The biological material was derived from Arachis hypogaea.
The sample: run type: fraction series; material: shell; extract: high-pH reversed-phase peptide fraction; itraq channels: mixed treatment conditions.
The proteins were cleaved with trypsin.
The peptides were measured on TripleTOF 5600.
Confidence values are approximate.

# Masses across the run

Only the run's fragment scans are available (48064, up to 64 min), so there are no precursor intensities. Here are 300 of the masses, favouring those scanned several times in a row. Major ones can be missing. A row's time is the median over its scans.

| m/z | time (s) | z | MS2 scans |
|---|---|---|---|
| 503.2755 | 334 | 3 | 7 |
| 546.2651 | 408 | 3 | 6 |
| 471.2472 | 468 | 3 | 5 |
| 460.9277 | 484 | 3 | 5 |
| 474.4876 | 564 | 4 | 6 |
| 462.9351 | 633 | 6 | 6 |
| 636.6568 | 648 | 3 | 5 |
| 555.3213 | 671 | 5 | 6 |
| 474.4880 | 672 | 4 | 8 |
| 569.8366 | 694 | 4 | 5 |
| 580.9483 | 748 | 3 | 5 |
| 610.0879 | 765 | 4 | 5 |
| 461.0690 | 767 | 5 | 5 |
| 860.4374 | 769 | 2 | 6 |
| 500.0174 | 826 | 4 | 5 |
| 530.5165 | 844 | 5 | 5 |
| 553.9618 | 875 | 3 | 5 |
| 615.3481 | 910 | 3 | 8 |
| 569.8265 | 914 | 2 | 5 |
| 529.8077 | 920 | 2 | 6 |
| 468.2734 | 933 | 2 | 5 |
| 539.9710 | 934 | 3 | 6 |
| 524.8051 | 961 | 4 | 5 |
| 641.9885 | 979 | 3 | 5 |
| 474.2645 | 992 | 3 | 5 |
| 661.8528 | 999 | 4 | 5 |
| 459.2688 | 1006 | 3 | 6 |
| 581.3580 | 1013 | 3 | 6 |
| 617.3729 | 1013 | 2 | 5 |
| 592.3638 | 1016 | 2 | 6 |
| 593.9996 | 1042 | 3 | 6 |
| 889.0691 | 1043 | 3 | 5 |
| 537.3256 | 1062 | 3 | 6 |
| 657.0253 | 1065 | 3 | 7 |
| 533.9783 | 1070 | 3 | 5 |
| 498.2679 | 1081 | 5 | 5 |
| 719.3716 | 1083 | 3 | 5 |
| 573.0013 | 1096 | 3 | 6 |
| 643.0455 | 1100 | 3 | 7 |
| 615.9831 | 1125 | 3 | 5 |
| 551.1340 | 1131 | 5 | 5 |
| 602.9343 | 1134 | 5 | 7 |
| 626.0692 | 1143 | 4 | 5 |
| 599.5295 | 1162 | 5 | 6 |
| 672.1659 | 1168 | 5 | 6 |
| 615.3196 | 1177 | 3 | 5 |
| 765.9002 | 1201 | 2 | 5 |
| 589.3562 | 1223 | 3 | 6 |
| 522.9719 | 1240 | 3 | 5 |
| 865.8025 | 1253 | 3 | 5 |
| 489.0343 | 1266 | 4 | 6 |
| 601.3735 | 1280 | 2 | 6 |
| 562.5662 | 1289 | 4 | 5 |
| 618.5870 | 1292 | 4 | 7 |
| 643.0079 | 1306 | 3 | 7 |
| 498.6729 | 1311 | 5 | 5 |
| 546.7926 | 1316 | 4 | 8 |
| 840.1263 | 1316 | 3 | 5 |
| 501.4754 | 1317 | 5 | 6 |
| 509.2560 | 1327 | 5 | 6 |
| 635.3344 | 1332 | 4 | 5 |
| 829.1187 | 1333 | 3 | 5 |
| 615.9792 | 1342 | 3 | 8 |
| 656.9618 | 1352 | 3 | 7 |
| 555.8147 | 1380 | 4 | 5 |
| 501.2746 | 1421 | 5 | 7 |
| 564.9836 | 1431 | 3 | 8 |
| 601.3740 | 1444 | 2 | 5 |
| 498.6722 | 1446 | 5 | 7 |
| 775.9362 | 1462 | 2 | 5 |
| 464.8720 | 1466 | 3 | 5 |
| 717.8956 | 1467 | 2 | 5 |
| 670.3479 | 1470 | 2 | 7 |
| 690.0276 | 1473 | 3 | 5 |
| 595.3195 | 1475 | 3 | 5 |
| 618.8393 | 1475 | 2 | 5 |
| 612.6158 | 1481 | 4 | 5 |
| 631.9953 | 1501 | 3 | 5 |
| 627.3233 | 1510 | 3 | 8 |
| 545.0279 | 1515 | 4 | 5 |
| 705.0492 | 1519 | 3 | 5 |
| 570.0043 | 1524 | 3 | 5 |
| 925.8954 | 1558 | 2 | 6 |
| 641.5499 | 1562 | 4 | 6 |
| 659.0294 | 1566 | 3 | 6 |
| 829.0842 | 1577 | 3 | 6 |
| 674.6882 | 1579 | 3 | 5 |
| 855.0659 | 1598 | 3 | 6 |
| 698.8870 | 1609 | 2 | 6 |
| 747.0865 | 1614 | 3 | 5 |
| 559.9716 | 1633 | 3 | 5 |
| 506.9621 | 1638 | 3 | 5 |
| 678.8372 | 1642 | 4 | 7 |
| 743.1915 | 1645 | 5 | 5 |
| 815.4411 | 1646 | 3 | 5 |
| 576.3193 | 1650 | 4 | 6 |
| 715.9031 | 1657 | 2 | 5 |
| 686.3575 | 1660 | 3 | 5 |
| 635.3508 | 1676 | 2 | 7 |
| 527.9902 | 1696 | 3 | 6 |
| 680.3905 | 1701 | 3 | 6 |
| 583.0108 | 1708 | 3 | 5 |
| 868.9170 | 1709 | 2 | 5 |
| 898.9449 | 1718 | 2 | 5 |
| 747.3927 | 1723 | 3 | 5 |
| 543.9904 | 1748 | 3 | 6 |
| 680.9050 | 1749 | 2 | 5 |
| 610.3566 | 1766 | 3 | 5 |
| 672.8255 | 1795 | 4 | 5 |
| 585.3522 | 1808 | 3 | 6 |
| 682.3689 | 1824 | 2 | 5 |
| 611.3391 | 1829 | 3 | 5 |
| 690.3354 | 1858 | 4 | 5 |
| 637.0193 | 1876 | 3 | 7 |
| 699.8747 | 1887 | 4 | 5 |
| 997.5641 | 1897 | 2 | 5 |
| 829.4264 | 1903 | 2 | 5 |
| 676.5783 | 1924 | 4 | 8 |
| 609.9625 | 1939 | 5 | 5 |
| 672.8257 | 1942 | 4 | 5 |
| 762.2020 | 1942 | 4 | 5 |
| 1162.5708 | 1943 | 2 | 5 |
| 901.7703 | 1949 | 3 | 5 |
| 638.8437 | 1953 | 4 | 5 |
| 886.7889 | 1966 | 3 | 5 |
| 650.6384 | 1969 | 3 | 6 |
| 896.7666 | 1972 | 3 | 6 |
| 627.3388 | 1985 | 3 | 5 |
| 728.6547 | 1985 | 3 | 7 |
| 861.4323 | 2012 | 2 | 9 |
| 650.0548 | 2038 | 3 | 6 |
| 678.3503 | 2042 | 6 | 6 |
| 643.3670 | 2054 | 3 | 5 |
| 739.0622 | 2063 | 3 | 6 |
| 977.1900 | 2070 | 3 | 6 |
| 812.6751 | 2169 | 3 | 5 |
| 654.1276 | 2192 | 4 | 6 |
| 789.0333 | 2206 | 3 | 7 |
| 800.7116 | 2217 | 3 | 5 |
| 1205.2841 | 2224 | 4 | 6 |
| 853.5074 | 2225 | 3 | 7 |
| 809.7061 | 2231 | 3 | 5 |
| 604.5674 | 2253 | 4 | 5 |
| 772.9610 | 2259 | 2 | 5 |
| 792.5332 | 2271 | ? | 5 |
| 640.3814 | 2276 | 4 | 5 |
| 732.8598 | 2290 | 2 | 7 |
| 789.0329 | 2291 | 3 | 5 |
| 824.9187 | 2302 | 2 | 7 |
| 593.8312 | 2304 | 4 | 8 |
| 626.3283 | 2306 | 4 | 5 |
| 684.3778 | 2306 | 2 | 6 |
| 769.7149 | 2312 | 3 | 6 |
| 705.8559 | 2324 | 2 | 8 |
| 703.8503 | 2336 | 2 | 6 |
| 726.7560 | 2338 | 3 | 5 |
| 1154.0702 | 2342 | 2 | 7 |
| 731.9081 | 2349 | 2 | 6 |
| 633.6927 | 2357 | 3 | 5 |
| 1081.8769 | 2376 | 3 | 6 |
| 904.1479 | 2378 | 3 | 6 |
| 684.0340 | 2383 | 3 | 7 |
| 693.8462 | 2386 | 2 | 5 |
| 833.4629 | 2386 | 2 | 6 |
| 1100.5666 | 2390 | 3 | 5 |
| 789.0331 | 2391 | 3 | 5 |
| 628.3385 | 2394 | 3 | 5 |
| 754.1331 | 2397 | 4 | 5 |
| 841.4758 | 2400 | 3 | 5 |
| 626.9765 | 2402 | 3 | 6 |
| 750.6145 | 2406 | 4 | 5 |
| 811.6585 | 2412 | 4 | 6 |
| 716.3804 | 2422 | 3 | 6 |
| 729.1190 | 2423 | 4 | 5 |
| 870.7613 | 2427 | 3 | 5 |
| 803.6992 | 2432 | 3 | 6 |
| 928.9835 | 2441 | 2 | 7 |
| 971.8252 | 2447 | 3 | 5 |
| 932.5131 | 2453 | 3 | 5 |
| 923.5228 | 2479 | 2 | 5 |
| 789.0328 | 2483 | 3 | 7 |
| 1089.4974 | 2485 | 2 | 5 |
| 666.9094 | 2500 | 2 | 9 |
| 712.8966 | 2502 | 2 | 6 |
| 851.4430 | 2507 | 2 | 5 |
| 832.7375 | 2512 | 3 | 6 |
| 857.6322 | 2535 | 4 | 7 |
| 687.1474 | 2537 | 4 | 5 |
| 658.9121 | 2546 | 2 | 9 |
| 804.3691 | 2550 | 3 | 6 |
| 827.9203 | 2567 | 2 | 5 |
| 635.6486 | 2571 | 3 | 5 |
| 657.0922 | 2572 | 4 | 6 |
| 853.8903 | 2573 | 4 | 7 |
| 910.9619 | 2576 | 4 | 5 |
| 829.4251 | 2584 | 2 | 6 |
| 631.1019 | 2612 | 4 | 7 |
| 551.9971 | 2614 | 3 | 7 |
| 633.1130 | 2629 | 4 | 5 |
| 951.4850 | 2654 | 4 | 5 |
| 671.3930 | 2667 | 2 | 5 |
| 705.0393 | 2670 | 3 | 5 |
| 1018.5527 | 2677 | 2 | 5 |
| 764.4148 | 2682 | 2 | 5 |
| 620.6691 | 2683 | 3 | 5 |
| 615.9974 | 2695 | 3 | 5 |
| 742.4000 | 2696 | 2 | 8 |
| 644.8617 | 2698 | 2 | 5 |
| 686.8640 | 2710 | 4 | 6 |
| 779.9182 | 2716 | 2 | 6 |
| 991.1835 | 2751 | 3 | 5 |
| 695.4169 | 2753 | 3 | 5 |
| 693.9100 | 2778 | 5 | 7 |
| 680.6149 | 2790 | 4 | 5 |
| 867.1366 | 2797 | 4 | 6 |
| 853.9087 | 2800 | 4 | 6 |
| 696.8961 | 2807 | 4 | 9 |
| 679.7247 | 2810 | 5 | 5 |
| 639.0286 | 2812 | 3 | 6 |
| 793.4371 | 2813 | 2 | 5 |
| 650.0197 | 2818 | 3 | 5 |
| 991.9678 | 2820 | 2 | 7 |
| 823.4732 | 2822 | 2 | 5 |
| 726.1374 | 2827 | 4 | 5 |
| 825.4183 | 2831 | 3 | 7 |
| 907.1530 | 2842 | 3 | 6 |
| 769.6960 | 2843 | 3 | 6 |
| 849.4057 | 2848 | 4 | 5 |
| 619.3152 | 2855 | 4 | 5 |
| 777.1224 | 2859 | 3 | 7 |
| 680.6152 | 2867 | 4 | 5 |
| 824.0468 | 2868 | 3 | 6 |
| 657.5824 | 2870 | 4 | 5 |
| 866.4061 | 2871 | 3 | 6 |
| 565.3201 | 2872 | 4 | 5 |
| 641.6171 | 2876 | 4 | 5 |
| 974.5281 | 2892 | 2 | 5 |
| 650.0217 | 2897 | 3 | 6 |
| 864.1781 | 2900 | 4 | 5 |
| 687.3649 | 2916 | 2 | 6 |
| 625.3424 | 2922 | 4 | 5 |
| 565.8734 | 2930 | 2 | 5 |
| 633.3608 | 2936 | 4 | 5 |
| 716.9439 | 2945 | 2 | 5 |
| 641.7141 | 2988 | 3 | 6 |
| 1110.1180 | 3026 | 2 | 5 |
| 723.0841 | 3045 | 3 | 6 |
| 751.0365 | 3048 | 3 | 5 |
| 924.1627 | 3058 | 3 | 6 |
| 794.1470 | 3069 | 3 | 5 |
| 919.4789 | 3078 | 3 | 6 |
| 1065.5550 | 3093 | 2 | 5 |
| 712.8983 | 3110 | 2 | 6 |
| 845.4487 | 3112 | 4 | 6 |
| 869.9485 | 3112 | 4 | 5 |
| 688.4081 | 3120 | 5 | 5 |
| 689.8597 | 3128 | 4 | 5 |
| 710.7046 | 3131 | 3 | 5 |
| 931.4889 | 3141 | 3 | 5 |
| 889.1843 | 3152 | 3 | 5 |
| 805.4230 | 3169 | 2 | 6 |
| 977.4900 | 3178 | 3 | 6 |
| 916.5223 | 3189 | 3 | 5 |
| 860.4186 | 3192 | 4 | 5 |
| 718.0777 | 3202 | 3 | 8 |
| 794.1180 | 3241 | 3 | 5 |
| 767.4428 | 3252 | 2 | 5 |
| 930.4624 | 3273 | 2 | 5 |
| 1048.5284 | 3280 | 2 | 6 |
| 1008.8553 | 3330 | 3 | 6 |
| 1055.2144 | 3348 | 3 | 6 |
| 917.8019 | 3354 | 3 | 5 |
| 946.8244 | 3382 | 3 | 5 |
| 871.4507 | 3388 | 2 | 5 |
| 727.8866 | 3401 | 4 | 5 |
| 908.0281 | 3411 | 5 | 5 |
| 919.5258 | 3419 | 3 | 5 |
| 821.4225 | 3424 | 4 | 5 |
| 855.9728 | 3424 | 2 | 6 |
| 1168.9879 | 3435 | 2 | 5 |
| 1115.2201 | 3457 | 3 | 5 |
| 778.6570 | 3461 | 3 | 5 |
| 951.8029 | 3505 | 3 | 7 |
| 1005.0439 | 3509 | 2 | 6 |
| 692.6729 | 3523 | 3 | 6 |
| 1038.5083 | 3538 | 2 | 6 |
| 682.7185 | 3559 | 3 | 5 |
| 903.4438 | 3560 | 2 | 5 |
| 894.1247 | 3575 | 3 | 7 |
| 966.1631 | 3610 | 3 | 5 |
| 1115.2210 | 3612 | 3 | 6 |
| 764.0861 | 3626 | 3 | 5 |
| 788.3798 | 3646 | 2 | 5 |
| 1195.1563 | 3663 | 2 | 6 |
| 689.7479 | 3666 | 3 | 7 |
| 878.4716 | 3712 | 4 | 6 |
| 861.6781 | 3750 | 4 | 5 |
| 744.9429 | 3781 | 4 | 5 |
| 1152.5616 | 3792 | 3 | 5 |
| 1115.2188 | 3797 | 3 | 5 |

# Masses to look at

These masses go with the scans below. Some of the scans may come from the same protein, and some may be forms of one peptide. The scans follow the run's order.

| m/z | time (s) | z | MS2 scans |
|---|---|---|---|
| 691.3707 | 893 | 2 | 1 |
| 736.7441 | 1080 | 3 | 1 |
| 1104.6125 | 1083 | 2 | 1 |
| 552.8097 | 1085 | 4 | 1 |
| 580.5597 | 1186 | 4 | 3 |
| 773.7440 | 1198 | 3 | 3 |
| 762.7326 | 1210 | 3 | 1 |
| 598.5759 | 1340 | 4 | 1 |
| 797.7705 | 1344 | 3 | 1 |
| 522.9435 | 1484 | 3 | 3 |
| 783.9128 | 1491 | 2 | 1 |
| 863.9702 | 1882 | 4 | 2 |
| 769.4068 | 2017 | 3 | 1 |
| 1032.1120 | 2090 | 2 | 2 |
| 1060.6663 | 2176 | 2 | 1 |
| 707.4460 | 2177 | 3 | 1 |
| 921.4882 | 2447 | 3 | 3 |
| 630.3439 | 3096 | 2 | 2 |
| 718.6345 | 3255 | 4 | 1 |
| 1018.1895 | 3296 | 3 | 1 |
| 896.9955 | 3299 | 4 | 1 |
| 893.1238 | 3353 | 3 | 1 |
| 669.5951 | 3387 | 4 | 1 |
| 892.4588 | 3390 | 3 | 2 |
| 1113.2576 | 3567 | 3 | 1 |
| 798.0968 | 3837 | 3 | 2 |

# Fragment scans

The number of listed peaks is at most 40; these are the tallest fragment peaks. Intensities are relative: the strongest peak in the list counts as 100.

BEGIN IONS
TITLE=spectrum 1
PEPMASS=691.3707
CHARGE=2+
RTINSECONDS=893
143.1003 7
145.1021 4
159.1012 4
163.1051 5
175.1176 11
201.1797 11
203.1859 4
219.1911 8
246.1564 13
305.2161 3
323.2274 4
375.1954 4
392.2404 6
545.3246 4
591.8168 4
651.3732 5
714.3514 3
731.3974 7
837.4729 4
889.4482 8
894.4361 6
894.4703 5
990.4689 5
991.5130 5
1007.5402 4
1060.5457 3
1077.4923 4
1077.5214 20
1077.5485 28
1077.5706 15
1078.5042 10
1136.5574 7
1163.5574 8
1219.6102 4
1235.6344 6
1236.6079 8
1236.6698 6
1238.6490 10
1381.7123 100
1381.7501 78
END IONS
ID: (itraq8)-STSAWGIEAR (good)
Peak identities:
175.1176  y(1)
246.1564  y(2)
375.1954  y(3)
392.2404  b(1)
651.3732  b(4)
714.3514  y(6)-NH3
731.3974  y(6)
889.4482  y(8)
894.4703  b(6)
1007.5402  b(7)

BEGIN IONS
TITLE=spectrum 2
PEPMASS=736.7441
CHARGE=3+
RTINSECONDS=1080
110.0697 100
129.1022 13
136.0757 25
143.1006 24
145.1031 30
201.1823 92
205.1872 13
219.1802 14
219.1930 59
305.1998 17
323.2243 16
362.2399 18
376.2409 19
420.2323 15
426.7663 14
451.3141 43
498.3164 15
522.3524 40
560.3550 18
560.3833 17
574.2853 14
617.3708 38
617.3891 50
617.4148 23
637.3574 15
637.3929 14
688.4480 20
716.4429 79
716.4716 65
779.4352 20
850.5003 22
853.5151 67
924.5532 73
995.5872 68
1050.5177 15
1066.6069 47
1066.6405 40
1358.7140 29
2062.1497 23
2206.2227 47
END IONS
ID: (itraq8)-AALGVHAAAYEAAADAK(itraq8) (firm)
Peak identities:
110.0697  H immonium
136.0757  Y immonium
376.2409  b(1)
451.3141  y(1)
522.3524  y(2)
617.3891  b(4)
637.3929  y(3)
716.4716  b(5)
850.5003  y(6)
853.5151  b(6)
924.5532  b(7)
995.5872  b(8)
1066.6405  b(9)
1358.7140  b(11)

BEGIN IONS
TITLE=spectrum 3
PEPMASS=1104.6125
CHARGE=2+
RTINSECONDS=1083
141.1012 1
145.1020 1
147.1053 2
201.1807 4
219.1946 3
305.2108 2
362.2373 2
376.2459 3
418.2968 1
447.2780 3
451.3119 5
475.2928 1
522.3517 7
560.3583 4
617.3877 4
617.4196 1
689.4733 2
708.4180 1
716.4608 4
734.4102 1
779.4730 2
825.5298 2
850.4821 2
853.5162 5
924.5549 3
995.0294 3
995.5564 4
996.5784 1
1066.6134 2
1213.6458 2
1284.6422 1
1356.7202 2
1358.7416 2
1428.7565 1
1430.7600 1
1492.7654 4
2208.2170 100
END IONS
The same neutral mass as scan 2, at another charge and at about the same time. Shared peaks include scan 2's b(4), b(5), b(6), b(7), b(11), y(1), y(2) and y(6).
ID: (itraq8)-AALGVHAAAYEAAADAK(itraq8) (firm)
Peak identities:
305.2108  tag ion
376.2459  b(1)
447.2780  b(2)
451.3119  y(1)
522.3517  y(2)
560.3583  b(3)
617.3877  b(4)
708.4180  y(4)
716.4608  b(5)
850.4821  y(6)
853.5162  b(6)
924.5549  b(7)
1066.6134  b(9)
1213.6458  y(9)
1284.6422  y(10)
1358.7416  b(11)
1492.7654  y(12)
2208.2170  precursor

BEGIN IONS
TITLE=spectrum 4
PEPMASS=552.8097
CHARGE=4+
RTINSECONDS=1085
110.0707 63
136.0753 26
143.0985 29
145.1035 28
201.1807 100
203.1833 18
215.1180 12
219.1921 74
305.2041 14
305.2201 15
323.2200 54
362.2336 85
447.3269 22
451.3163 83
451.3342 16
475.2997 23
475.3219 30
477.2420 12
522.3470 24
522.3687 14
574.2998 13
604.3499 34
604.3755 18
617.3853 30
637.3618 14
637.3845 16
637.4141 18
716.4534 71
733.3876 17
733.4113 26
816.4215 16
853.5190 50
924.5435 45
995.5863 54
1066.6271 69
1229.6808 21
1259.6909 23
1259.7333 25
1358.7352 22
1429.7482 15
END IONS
The same neutral mass as scan 3, at another charge and at about the same time. Recurring here: that scan's b(4), b(5), b(6), b(7), b(9), b(11), y(1) and y(2).
ID: (itraq8)-AALGVHAAAYEAAADAK(itraq8) (firm)
Peak identities:
110.0707  H immonium
136.0753  Y immonium
451.3163  y(1)
522.3470  y(2)
617.3853  b(4)
637.3845  y(3)
716.4534  b(5)
816.4215  y(14)-NH3(2+)
853.5190  b(6)
924.5435  b(7)
995.5863  b(8)
1066.6271  b(9)
1229.6808  b(10)
1358.7352  b(11)
1429.7482  b(12)

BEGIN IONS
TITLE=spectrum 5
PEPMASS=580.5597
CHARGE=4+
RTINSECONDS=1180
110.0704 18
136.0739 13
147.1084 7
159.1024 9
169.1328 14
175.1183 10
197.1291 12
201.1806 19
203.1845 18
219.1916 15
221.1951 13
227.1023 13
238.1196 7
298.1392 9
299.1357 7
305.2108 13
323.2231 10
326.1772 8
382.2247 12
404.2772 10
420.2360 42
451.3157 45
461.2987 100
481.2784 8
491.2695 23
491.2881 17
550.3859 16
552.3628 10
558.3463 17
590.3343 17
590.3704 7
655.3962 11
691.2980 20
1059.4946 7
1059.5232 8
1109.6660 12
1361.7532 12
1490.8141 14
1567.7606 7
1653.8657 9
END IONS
ID: (itraq8)-VGPPPPPSGGLPGTLNSDEAR (good)
Peak identities:
175.1183  y(1)
305.2108  tag ion
404.2772  b(1)
461.2987  b(2)
558.3463  b(3)
655.3962  b(4)
691.2980  y(6)
1059.4946  y(10)
1567.7606  y(16)

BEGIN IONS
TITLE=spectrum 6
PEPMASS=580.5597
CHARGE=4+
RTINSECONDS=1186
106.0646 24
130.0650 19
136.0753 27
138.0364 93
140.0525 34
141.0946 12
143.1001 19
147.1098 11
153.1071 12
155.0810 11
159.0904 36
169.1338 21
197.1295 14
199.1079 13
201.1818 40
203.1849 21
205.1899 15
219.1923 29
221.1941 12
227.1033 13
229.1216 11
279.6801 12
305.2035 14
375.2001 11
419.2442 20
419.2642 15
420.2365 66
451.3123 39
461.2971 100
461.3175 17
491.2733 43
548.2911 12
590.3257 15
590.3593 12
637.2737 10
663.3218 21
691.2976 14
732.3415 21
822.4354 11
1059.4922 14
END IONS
Same precursor as scan 5 and at about the same time. The peaks in common include that scan's b(2), y(6) and y(10).
ID: (itraq8)-VGPPPPPSGGLPGTLNSDEAR (tentative)
Peak identities:
375.2001  y(3)
461.2971  b(2)
691.2976  y(6)
1059.4922  y(10)

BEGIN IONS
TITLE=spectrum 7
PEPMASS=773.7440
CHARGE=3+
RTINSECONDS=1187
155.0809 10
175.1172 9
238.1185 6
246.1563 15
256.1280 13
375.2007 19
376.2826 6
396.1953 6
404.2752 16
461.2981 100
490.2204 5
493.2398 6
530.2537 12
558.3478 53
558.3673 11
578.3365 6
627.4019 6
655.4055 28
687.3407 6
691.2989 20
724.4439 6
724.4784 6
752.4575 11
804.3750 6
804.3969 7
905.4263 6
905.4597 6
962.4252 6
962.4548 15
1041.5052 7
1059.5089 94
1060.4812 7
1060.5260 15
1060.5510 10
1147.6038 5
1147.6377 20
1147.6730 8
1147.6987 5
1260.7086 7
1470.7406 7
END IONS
Same neutral mass as scan 5, in a different charge state and at about the same time. Shared peaks include that scan's b(1), b(2), b(3), b(4), y(1), y(6) and y(10).
ID: (itraq8)-VGPPPPPSGGLPGTLNSDEAR (firm)
Peak identities:
155.0809  int. GP
175.1172  y(1)
238.1185  int. PGT-H2O
246.1563  y(2)
256.1280  int. PGT
375.2007  y(3)
376.2826  a(1)
404.2752  b(1)
461.2981  b(2)
490.2204  y(4)
493.2398  int. PPPSGG
530.2537  y(10)(2+)
558.3478  b(3)
655.4055  b(4)
687.3407  y(14)(2+)
691.2989  y(6)
752.4575  b(5)
804.3750  y(7)
905.4263  y(8)
962.4548  y(9)
1041.5052  y(10)-H2O
1059.5089  y(10)
1147.6377  b(10)
1260.7086  b(11)
1470.7406  y(15)

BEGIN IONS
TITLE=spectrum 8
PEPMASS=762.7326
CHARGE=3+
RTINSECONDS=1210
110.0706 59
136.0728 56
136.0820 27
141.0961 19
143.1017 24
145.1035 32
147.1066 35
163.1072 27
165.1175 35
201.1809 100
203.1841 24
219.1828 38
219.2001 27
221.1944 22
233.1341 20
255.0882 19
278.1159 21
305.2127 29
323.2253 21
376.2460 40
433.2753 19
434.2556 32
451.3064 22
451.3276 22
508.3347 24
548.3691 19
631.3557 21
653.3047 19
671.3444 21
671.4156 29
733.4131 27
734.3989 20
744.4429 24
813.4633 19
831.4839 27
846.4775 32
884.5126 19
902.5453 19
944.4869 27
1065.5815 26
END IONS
ID: (itraq8)-AGPTLSAYNYDSAYGK(itraq8) (firm)
Peak identities:
136.0728  Y immonium
305.2127  tag ion
376.2460  b(1)
433.2753  b(2)
451.3064  y(1)
508.3347  y(2)
631.3557  b(4)
671.4156  y(3)
744.4429  b(5)
813.4633  b(6)-H2O
831.4839  b(6)
884.5126  b(7)-H2O
944.4869  y(6)
1065.5815  b(8)

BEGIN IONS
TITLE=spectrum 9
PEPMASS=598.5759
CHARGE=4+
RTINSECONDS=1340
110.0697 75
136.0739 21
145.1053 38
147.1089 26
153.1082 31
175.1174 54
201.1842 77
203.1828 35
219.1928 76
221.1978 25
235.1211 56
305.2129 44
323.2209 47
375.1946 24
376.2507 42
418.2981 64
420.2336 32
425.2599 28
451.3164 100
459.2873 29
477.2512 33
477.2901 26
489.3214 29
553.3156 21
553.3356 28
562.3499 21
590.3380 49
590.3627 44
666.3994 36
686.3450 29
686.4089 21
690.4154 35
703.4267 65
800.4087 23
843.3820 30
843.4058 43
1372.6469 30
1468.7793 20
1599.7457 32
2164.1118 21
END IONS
ID: (itraq8)-N(deam)GLLLPHTTTDQELQHLR (good)
Peak identities:
110.0697  H immonium
175.1174  y(1)
420.2336  b(1)
425.2599  y(3)
477.2512  b(2)
553.3156  y(4)
562.3499  a(3)
590.3380  b(3)
666.3994  y(5)
703.4267  b(4)
1468.7793  b(11)

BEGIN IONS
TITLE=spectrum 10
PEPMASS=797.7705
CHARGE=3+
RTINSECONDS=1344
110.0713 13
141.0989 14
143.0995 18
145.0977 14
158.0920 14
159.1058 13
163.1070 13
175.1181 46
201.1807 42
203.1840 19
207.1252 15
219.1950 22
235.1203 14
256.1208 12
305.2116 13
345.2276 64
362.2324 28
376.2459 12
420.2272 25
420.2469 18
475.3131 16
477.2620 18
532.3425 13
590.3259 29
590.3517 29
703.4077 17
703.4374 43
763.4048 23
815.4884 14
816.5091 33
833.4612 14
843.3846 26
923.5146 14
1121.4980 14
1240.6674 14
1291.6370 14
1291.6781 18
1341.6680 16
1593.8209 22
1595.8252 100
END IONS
Same neutral mass as scan 9, at another charge and at about the same time. Shared peaks include that scan's b(2), b(3), b(4) and y(1).
ID: (itraq8)-N(deam)GLLLPHTTTDQELQHLR (good)
Peak identities:
110.0713  H immonium
158.0920  y(1)-NH3
175.1181  y(1)
305.2116  tag ion
420.2469  b(1)
477.2620  b(2)
590.3517  b(3)
703.4374  b(4)
816.5091  b(5)
923.5146  y(7)
1341.6680  y(11)

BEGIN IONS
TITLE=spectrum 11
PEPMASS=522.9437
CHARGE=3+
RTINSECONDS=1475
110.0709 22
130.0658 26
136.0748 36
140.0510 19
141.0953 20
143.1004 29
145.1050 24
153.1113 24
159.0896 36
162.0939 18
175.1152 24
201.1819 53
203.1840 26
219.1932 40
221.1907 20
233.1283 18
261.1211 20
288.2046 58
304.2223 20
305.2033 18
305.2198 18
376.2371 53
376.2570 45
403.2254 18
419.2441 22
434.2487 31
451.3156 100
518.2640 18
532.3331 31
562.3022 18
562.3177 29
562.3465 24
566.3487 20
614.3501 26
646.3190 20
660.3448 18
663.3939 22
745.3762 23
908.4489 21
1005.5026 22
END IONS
ID: (itraq8)-AWPYVQN(deam)DLR (good)
Peak identities:
136.0748  Y immonium
159.0896  W immonium
288.2046  y(2)
376.2570  b(1)
403.2254  y(3)
518.2640  y(4)
646.3190  y(5)
745.3762  y(6)
908.4489  y(7)
1005.5026  y(8)

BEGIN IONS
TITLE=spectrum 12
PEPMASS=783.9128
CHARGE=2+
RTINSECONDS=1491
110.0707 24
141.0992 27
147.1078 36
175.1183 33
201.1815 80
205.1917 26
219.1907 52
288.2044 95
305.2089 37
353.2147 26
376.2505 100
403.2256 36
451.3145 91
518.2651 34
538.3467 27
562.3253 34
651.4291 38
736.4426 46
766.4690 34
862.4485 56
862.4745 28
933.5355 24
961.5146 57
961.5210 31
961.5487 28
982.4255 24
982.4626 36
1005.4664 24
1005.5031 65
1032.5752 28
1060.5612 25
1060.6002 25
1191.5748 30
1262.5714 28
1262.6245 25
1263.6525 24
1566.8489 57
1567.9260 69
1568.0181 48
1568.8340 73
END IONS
The same neutral mass as scan 11, in a different charge state and at about the same time. Shared peaks include scan 11's b(1), y(2), y(3), y(4) and y(8).
ID: (itraq8)-AWPYVQN(deam)DLR (good)
Peak identities:
175.1183  y(1)
288.2044  y(2)
376.2505  b(1)
403.2256  y(3)
518.2651  y(4)
562.3253  b(2)
1005.5031  y(8)
1191.5748  y(9)
1262.6245  b(8)-NH3

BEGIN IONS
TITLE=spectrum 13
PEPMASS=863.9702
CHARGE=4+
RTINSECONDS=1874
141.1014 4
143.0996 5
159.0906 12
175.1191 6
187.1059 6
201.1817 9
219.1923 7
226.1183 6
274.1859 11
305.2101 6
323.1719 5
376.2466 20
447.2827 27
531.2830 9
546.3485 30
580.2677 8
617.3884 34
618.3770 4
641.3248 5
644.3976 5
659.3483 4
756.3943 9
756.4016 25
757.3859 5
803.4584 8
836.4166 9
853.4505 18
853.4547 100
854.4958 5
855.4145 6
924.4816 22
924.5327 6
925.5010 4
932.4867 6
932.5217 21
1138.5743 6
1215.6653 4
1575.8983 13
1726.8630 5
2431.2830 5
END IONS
ID: (itraq8)-AAVAWEPNK(itraq8)PLSVEDVDVAPPQAGEVR (firm)
Peak identities:
159.0906  W immonium
175.1191  y(1)
187.1059  int. SV
226.1183  int. PQ
274.1859  y(2)
305.2101  tag ion
323.1719  int. PPQ
376.2466  b(1)
447.2827  b(2)
531.2830  y(5)
546.3485  b(3)
580.2677  int. PPQAGE
617.3884  b(4)
641.3248  y(6)-H2O
644.3976  int. PNK(itraq8)
659.3483  y(6)
756.4016  y(7)
803.4584  b(5)
836.4166  y(8)-NH3
853.4547  y(8)
924.4816  y(9)
932.5217  b(6)
1138.5743  y(11)
1215.6653  b(17)(2+)
1575.8983  b(9)

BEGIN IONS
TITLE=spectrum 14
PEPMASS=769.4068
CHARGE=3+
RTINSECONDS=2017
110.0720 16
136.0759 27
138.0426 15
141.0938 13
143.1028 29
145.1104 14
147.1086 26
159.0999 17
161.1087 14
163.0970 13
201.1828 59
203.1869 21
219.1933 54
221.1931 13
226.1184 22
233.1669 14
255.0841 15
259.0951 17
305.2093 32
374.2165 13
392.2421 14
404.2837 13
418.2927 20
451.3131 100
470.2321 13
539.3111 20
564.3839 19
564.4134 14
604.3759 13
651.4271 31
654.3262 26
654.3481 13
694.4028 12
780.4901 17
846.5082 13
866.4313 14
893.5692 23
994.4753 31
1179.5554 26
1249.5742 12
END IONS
ID: (itraq8)-SFDDPQNASFLESIK(itraq8) (firm)
Peak identities:
305.2093  tag ion
392.2421  b(1)
451.3131  y(1)
539.3111  b(2)
564.4134  y(2)
651.4271  y(3)
654.3481  b(3)
780.4901  y(4)
866.4313  b(5)
893.5692  y(5)
994.4753  b(6)
1179.5554  b(8)
1249.5742  b(9)-NH3

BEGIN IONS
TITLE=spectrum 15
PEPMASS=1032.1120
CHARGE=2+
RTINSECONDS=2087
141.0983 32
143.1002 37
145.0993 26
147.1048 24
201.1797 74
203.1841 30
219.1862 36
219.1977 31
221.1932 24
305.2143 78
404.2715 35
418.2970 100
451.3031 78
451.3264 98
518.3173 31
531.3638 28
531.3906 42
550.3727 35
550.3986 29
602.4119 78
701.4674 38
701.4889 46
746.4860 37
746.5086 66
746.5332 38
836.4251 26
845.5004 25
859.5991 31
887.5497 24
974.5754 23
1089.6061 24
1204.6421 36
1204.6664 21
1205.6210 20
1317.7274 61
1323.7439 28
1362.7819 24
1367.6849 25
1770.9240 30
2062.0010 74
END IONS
ID: (itraq8)-LLAVGESDDIPVVK(itraq8) (firm)
Peak identities:
305.2143  tag ion
418.2970  b(1)
451.3264  y(1)
531.3906  b(2)
602.4119  b(3)
701.4889  b(4)
746.5086  y(4)
859.5991  y(5)
887.5497  b(6)
974.5754  b(7)
1089.6061  b(8)
1204.6421  b(9)
1317.7274  b(10)

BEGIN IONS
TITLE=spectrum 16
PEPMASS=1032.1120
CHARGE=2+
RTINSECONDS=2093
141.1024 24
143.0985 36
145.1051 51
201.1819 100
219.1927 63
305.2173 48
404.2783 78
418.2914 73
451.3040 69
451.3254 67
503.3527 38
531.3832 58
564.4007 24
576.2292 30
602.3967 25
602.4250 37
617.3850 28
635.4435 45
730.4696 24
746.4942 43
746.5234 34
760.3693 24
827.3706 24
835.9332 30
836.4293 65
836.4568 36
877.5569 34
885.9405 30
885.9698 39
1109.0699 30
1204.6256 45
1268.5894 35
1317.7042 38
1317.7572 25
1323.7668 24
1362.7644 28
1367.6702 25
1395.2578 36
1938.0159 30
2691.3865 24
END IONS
The same precursor as scan 15 and at about the same time. Recurring here: scan 15's b(1), b(2), b(3), b(9), b(10), y(1) and y(4).
ID: (itraq8)-LLAVGESDDIPVVK(itraq8) (firm)
Peak identities:
418.2914  b(1)
451.3254  y(1)
531.3832  b(2)
602.4250  b(3)
746.4942  y(4)
1204.6256  b(9)
1317.7042  b(10)
1362.7644  y(10)

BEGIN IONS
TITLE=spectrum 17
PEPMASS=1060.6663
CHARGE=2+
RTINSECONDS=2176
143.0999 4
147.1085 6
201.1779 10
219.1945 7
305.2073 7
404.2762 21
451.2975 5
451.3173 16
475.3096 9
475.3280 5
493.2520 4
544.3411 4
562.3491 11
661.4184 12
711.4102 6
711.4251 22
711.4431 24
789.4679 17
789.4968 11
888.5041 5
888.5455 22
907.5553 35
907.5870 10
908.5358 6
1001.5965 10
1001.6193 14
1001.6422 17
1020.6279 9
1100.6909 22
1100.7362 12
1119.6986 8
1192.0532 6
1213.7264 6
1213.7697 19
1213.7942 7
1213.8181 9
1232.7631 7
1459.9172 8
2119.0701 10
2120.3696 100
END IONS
ID: (itraq8)-VASVQVIVIPVPYK(itraq8) (firm)
Peak identities:
404.2762  b(1)
451.3173  y(1)
475.3096  b(2)
544.3411  b(3)-H2O
562.3491  b(3)
661.4184  b(4)
711.4431  y(3)
789.4679  b(5)
888.5455  b(6)
907.5553  y(5)
1001.6193  b(7)
1020.6279  y(6)
1100.6909  b(8)
1119.6986  y(7)
1213.7942  b(9)
1459.9172  y(10)

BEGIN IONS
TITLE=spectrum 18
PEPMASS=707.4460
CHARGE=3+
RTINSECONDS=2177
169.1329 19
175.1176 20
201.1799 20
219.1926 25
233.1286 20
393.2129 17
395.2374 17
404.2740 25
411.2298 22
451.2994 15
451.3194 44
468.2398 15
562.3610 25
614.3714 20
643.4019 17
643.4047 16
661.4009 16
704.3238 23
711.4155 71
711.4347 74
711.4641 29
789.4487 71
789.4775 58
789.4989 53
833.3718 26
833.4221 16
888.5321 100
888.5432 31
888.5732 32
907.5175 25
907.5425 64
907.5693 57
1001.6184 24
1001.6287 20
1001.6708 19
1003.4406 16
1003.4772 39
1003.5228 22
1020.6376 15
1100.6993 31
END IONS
Same neutral mass as scan 17, at another charge and at about the same time. The peaks in common include that scan's b(5), b(6), b(7), b(8), y(1), y(3), y(5) and y(6).
ID: (itraq8)-VASVQVIVIPVPYK(itraq8) (firm)
Peak identities:
451.3194  y(1)
643.4047  b(4)-H2O
711.4347  y(3)
789.4775  b(5)
888.5432  b(6)
907.5425  y(5)
1001.6287  b(7)
1020.6376  y(6)
1100.6993  b(8)

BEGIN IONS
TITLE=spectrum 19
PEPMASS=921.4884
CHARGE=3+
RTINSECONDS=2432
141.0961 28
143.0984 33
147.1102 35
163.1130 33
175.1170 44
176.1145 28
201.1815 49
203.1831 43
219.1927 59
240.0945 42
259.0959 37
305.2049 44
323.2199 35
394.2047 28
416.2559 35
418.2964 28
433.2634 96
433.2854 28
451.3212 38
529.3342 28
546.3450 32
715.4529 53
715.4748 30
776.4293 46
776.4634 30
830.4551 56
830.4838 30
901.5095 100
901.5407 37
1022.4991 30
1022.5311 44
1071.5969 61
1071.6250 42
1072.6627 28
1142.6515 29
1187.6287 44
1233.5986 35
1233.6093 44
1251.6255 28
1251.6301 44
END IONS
ID: (itraq8)-QLTEMDQTIEQAGIANSVIIQR (good)
Peak identities:
175.1170  y(1)
416.2559  y(3)
433.2634  b(1)
529.3342  b(2)-NH3
546.3450  b(2)
715.4529  y(6)
776.4293  b(4)
1022.4991  b(6)
1233.6093  b(8)-H2O
1251.6255  b(8)

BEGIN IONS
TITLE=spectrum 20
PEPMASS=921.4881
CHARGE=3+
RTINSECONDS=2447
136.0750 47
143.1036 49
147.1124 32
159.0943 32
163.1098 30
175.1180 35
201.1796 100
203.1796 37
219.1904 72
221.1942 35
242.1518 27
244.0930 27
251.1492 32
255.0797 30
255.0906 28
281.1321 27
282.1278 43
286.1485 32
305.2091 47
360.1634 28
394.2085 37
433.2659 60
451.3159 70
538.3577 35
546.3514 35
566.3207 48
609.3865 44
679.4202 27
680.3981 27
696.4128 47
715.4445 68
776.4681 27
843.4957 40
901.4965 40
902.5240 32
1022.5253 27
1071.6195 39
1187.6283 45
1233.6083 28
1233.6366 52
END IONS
Same precursor as scan 19 and at about the same time. Recurring here: that scan's b(1), b(2), y(1) and y(6).
ID: (itraq8)-QLTEMDQTIEQAGIANSVIIQR (tentative)
Peak identities:
175.1180  y(1)
286.1485  y(2)-NH3
305.2091  tag ion
433.2659  b(1)
546.3514  b(2)
715.4445  y(6)
1022.5253  b(6)
1233.6083  b(8)-H2O

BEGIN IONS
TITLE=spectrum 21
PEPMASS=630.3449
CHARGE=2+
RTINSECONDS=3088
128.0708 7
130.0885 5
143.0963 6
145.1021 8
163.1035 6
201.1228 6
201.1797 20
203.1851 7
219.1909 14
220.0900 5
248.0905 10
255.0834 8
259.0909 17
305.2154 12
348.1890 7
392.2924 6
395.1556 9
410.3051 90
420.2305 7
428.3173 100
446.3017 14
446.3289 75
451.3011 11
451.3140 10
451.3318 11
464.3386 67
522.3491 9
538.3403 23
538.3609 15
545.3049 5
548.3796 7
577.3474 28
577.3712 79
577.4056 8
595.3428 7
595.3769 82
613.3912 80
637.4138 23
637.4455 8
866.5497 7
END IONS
ID: unidentified

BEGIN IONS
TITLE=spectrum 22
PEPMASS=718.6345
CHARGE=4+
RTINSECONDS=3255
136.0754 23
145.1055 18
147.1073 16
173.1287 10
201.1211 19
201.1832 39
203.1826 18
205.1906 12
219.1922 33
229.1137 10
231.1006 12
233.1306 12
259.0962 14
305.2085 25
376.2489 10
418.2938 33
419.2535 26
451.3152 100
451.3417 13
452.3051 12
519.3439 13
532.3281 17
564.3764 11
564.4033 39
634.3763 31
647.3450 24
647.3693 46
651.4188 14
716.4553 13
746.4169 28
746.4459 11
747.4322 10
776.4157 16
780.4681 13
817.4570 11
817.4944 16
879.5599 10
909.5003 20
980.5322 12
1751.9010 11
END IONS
ID: (itraq8)-NLDVASSTEEVDIDSLVESLK(itraq8) (good)
Peak identities:
419.2535  b(1)
451.3152  y(1)
564.4033  y(2)
647.3693  b(3)
746.4459  b(4)
780.4681  y(4)
817.4570  b(5)
879.5599  y(5)

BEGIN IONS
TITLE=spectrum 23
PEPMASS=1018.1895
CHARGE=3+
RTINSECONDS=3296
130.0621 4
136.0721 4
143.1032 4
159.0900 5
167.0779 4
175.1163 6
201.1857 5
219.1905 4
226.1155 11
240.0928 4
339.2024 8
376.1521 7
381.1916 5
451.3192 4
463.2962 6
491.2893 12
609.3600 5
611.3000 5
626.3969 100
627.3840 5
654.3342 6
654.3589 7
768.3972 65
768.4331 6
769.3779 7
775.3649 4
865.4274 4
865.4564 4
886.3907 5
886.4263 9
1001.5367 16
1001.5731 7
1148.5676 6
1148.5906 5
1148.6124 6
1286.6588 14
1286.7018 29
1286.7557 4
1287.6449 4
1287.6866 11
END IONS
ID: (itraq8)-WYNPPWFTEQIPSTPYDPQILR (good)
Peak identities:
159.0900  W immonium
175.1163  y(1)
339.2024  int. QIP
376.1521  int. PYD
381.1916  int. PPW
463.2962  a(1)
491.2893  b(1)
609.3600  y(5)-NH3
626.3969  y(5)
654.3589  b(2)
768.3972  b(3)
865.4564  b(4)
1001.5367  y(8)
1148.5906  b(6)
1286.6588  y(11)

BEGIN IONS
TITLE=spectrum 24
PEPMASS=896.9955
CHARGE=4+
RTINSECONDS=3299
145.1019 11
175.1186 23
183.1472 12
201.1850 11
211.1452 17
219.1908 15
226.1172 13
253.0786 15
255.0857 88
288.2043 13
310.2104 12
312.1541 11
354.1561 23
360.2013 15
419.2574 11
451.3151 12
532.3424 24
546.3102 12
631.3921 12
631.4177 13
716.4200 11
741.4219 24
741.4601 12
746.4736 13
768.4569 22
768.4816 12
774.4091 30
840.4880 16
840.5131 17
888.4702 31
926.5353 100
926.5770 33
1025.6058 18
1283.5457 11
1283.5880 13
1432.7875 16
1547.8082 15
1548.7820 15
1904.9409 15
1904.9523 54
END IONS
ID: (itraq8)-GGLVHPHTSIEDLDELSTLLQVPLVAGTVNR (good)
Peak identities:
175.1186  y(1)
183.1472  int. PL-CO
211.1452  int. PL
310.2104  int. VPL
419.2574  b(2)
532.3424  b(3)
546.3102  y(5)
631.4177  b(4)
768.4569  b(5)
774.4091  b(12)(2+)
888.4702  b(14)(2+)
926.5353  y(9)
1025.6058  y(10)
1432.7875  b(11)
1547.8082  b(12)
1904.9523  b(15)

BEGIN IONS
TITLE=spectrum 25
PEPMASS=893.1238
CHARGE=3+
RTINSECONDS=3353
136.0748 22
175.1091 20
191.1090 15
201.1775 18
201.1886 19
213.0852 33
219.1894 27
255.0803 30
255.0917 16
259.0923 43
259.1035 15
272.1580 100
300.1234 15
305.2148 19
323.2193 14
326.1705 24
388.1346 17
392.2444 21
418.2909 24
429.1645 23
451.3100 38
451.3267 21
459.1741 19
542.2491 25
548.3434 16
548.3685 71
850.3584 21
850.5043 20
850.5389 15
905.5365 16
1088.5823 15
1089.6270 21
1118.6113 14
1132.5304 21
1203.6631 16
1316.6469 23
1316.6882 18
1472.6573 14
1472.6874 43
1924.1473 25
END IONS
ID: (itraq8)-LVWFPGAQPPEWLDGSMIGDR via the M+2 peak (tentative)
Peak identities:
418.2909  b(1)
850.3584  y(8)
850.5043  b(4)
1203.6631  b(8)
1472.6573  y(13)

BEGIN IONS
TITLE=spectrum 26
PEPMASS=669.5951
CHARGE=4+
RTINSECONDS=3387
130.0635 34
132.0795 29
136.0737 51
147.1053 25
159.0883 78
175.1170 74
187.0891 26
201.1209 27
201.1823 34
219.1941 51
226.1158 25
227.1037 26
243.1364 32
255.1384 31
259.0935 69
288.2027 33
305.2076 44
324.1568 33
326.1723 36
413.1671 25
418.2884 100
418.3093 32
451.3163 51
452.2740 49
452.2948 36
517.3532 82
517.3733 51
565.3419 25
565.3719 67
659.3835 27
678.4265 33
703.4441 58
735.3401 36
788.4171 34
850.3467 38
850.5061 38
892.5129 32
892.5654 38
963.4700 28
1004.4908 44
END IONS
ID: (itraq8)-LVWFPGAQPPEWLDGSMIGDR (good)
Peak identities:
159.0883  W immonium
175.1170  y(1)
226.1158  int. PGA
305.2076  tag ion
418.2884  b(1)
517.3733  b(2)
703.4441  b(3)
735.3401  y(7)
850.5061  b(4)
963.4700  y(9)

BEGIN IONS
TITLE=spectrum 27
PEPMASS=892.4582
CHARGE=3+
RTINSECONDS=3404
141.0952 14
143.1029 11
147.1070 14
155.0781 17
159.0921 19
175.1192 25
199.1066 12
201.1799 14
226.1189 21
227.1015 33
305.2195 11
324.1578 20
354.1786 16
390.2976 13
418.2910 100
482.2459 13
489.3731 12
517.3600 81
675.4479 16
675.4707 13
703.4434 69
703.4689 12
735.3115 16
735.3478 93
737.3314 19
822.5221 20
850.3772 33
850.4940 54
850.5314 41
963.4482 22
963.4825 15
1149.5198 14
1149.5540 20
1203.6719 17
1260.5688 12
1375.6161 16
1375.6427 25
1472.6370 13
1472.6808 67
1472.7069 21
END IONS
The same neutral mass as scan 26, at another charge and at about the same time. The peaks in common include scan 26's b(1), b(2), b(3), y(1), y(7) and y(9).
ID: (itraq8)-LVWFPGAQPPEWLDGSMIGDR (firm)
Peak identities:
159.0921  W immonium
175.1192  y(1)
199.1066  int. PE-CO
226.1189  int. QP
227.1015  int. PE
354.1786  int. PGAQ
390.2976  a(1)
418.2910  b(1)
489.3731  a(2)
517.3600  b(2)
675.4479  a(3)
703.4434  b(3)
735.3478  y(7)
850.3772  y(8)
963.4482  y(9)
1149.5198  y(10)
1203.6719  b(8)
1260.5688  y(11)-H2O
1375.6427  y(12)
1472.6808  y(13)

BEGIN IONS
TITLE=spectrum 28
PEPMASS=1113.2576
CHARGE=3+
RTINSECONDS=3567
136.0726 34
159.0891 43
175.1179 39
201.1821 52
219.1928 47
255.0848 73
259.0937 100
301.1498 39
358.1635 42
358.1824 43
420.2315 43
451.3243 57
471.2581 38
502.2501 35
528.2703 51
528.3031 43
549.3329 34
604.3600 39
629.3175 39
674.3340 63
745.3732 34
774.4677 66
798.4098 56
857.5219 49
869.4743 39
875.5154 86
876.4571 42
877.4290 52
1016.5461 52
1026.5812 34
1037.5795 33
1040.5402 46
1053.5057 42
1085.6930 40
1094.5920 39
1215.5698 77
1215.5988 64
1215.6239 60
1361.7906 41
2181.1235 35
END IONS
ID: (itraq8)-DAIGITPLYLGWGLDGSTWFASEMK(itraq8) via the M+1 peak (good)
Peak identities:
159.0891  W immonium
420.2315  b(1)
451.3243  y(1)
604.3600  b(3)
774.4677  b(5)
869.4743  y(5)
875.5154  b(6)
1016.5461  y(6)
1361.7906  b(10)

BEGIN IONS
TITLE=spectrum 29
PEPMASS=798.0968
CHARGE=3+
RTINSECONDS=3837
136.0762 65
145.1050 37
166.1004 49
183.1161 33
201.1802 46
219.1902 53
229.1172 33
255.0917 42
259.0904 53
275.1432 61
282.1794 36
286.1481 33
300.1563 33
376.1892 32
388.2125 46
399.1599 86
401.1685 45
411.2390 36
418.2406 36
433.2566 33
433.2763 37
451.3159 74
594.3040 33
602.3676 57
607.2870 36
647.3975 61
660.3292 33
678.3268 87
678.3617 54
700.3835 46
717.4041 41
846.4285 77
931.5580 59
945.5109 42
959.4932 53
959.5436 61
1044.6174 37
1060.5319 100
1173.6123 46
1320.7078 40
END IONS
ID: (itraq8)-C(cam)HIMLLFGTVM(ox)FGNK(itraq8) (tentative)
Peak identities:
451.3159  y(1)
717.4041  y(10)(2+)
846.4285  b(4)
959.4932  b(5)
1173.6123  y(8)
1320.7078  y(9)

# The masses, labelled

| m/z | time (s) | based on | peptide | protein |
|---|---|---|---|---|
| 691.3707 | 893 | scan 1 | (itraq8)-STSAWGIEAR | Asparagine synthetase [glutamine-hydrolyzing] (A0A445B8Z8) |
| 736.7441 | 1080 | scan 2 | (itraq8)-AALGVHAAAYEAAADAK(itraq8) | Asparagine synthetase [glutamine-hydrolyzing] (A0A445B8Z8) |
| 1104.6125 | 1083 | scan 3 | (itraq8)-AALGVHAAAYEAAADAK(itraq8) | Asparagine synthetase [glutamine-hydrolyzing] (A0A445B8Z8) |
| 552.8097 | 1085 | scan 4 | (itraq8)-AALGVHAAAYEAAADAK(itraq8) | Asparagine synthetase [glutamine-hydrolyzing] (A0A445B8Z8) |
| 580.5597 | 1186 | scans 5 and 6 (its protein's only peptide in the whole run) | (itraq8)-VGPPPPPSGGLPGTLNSDEAR | 16 kDa subunit of oxygen evolving system of photosystem II (A0A445EH87) (rests on one peptide) |
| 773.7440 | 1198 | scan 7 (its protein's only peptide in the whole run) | (itraq8)-VGPPPPPSGGLPGTLNSDEAR | 16 kDa subunit of oxygen evolving system of photosystem II (A0A445EH87) (rests on one peptide) |
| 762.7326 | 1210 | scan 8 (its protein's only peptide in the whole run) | (itraq8)-AGPTLSAYNYDSAYGK(itraq8) | PHD-type domain-containing protein (A0A444XZR9) (rests on one peptide) |
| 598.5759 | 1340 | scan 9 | (itraq8)-N(deam)GLLLPHTTTDQELQHLR | EIF6 |
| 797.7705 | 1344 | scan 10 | (itraq8)-N(deam)GLLLPHTTTDQELQHLR | EIF6 |
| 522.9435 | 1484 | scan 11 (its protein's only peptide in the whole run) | (itraq8)-AWPYVQN(deam)DLR | 16 kDa subunit of oxygen evolving system of photosystem II (A0A445EH87) (rests on one peptide) |
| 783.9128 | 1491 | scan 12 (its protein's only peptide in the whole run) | (itraq8)-AWPYVQN(deam)DLR | 16 kDa subunit of oxygen evolving system of photosystem II (A0A445EH87) (rests on one peptide) |
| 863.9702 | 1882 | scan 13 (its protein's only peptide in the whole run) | (itraq8)-AAVAWEPNK(itraq8)PLSVEDVDVAPPQAGEVR | S-(hydroxymethyl)glutathione dehydrogenase (A0A445AFM7) (rests on one peptide) |
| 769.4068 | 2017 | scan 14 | (itraq8)-SFDDPQNASFLESIK(itraq8) | UBX domain-containing protein (A0A445C4K7) |
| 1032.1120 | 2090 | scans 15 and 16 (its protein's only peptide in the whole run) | (itraq8)-LLAVGESDDIPVVK(itraq8) | magnesium-protoporphyrin IX monomethyl ester (oxidative) cyclase (A0A445CRY0) (rests on one peptide) |
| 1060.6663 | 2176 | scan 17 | (itraq8)-VASVQVIVIPVPYK(itraq8) | proline--tRNA ligase (A0A444YJ19) |
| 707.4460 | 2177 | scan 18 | (itraq8)-VASVQVIVIPVPYK(itraq8) | proline--tRNA ligase (A0A444YJ19) |
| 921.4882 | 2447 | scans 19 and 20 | (itraq8)-QLTEMDQTIEQAGIANSVIIQR | UBX domain-containing protein (A0A445C4K7) |
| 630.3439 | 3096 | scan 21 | unassigned | - |
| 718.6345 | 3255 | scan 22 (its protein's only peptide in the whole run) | (itraq8)-NLDVASSTEEVDIDSLVESLK(itraq8) | Carbohydrate kinase PfkB domain-containing protein (A0A445EE45) (rests on one peptide) |
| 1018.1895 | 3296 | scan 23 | (itraq8)-WYNPPWFTEQIPSTPYDPQILR | Asparagine synthetase [glutamine-hydrolyzing] (A0A445B8Z8) |
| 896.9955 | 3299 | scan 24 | (itraq8)-GGLVHPHTSIEDLDELSTLLQVPLVAGTVNR | EIF6 |
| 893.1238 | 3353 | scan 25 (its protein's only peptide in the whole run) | (itraq8)-LVWFPGAQPPEWLDGSMIGDR via the M+2 peak (uncertain) | Chlorophyll a-b binding protein, chloroplastic (A0A444X279), if the peptide is right (rests on one peptide) |
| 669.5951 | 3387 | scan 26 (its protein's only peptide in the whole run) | (itraq8)-LVWFPGAQPPEWLDGSMIGDR | Chlorophyll a-b binding protein, chloroplastic (A0A444X279) (rests on one peptide) |
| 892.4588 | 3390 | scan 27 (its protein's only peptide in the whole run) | (itraq8)-LVWFPGAQPPEWLDGSMIGDR | Chlorophyll a-b binding protein, chloroplastic (A0A444X279) (rests on one peptide) |
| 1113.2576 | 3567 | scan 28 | (itraq8)-DAIGITPLYLGWGLDGSTWFASEMK(itraq8) via the M+1 peak | Asparagine synthetase [glutamine-hydrolyzing] (A0A445B8Z8) |
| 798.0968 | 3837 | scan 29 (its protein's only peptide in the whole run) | (itraq8)-C(cam)HIMLLFGTVM(ox)FGNK(itraq8) (only a guess) | Aminotransferase-like plant mobile domain-containing protein (A0A444YP43), if the peptide is right (rests on one peptide) |

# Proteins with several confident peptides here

- Scans 1, 2, 3, 4, 23 and 28: 4 peptides of Asparagine synthetase [glutamine-hydrolyzing] (Ahy_A10g050281, A0A445B8Z8). These scans cover residues 138-162, 190-211, 386-395 and 545-561 of its 563 residues.
- Scans 5, 7, 11 and 12: 2 peptides of 16 kDa subunit of oxygen evolving system of photosystem II (Ahy_A02g009518, A0A445EH87). These scans cover residues 95-115 and 157-166 of its 236 residues. Scan 6 may belong here too.
- Scans 9, 10 and 24: 2 peptides of Eukaryotic translation initiation factor 6 (EIF6, A0A445D592). These scans cover residues 185-202 and 275-305 of its 382 residues.
- Scans 14 and 19: 2 peptides of UBX domain-containing protein (Ahy_A07g031638, A0A445C4K7). These scans cover residues 259-273 and 403-424 of its 425 residues. Scan 20 may belong here too.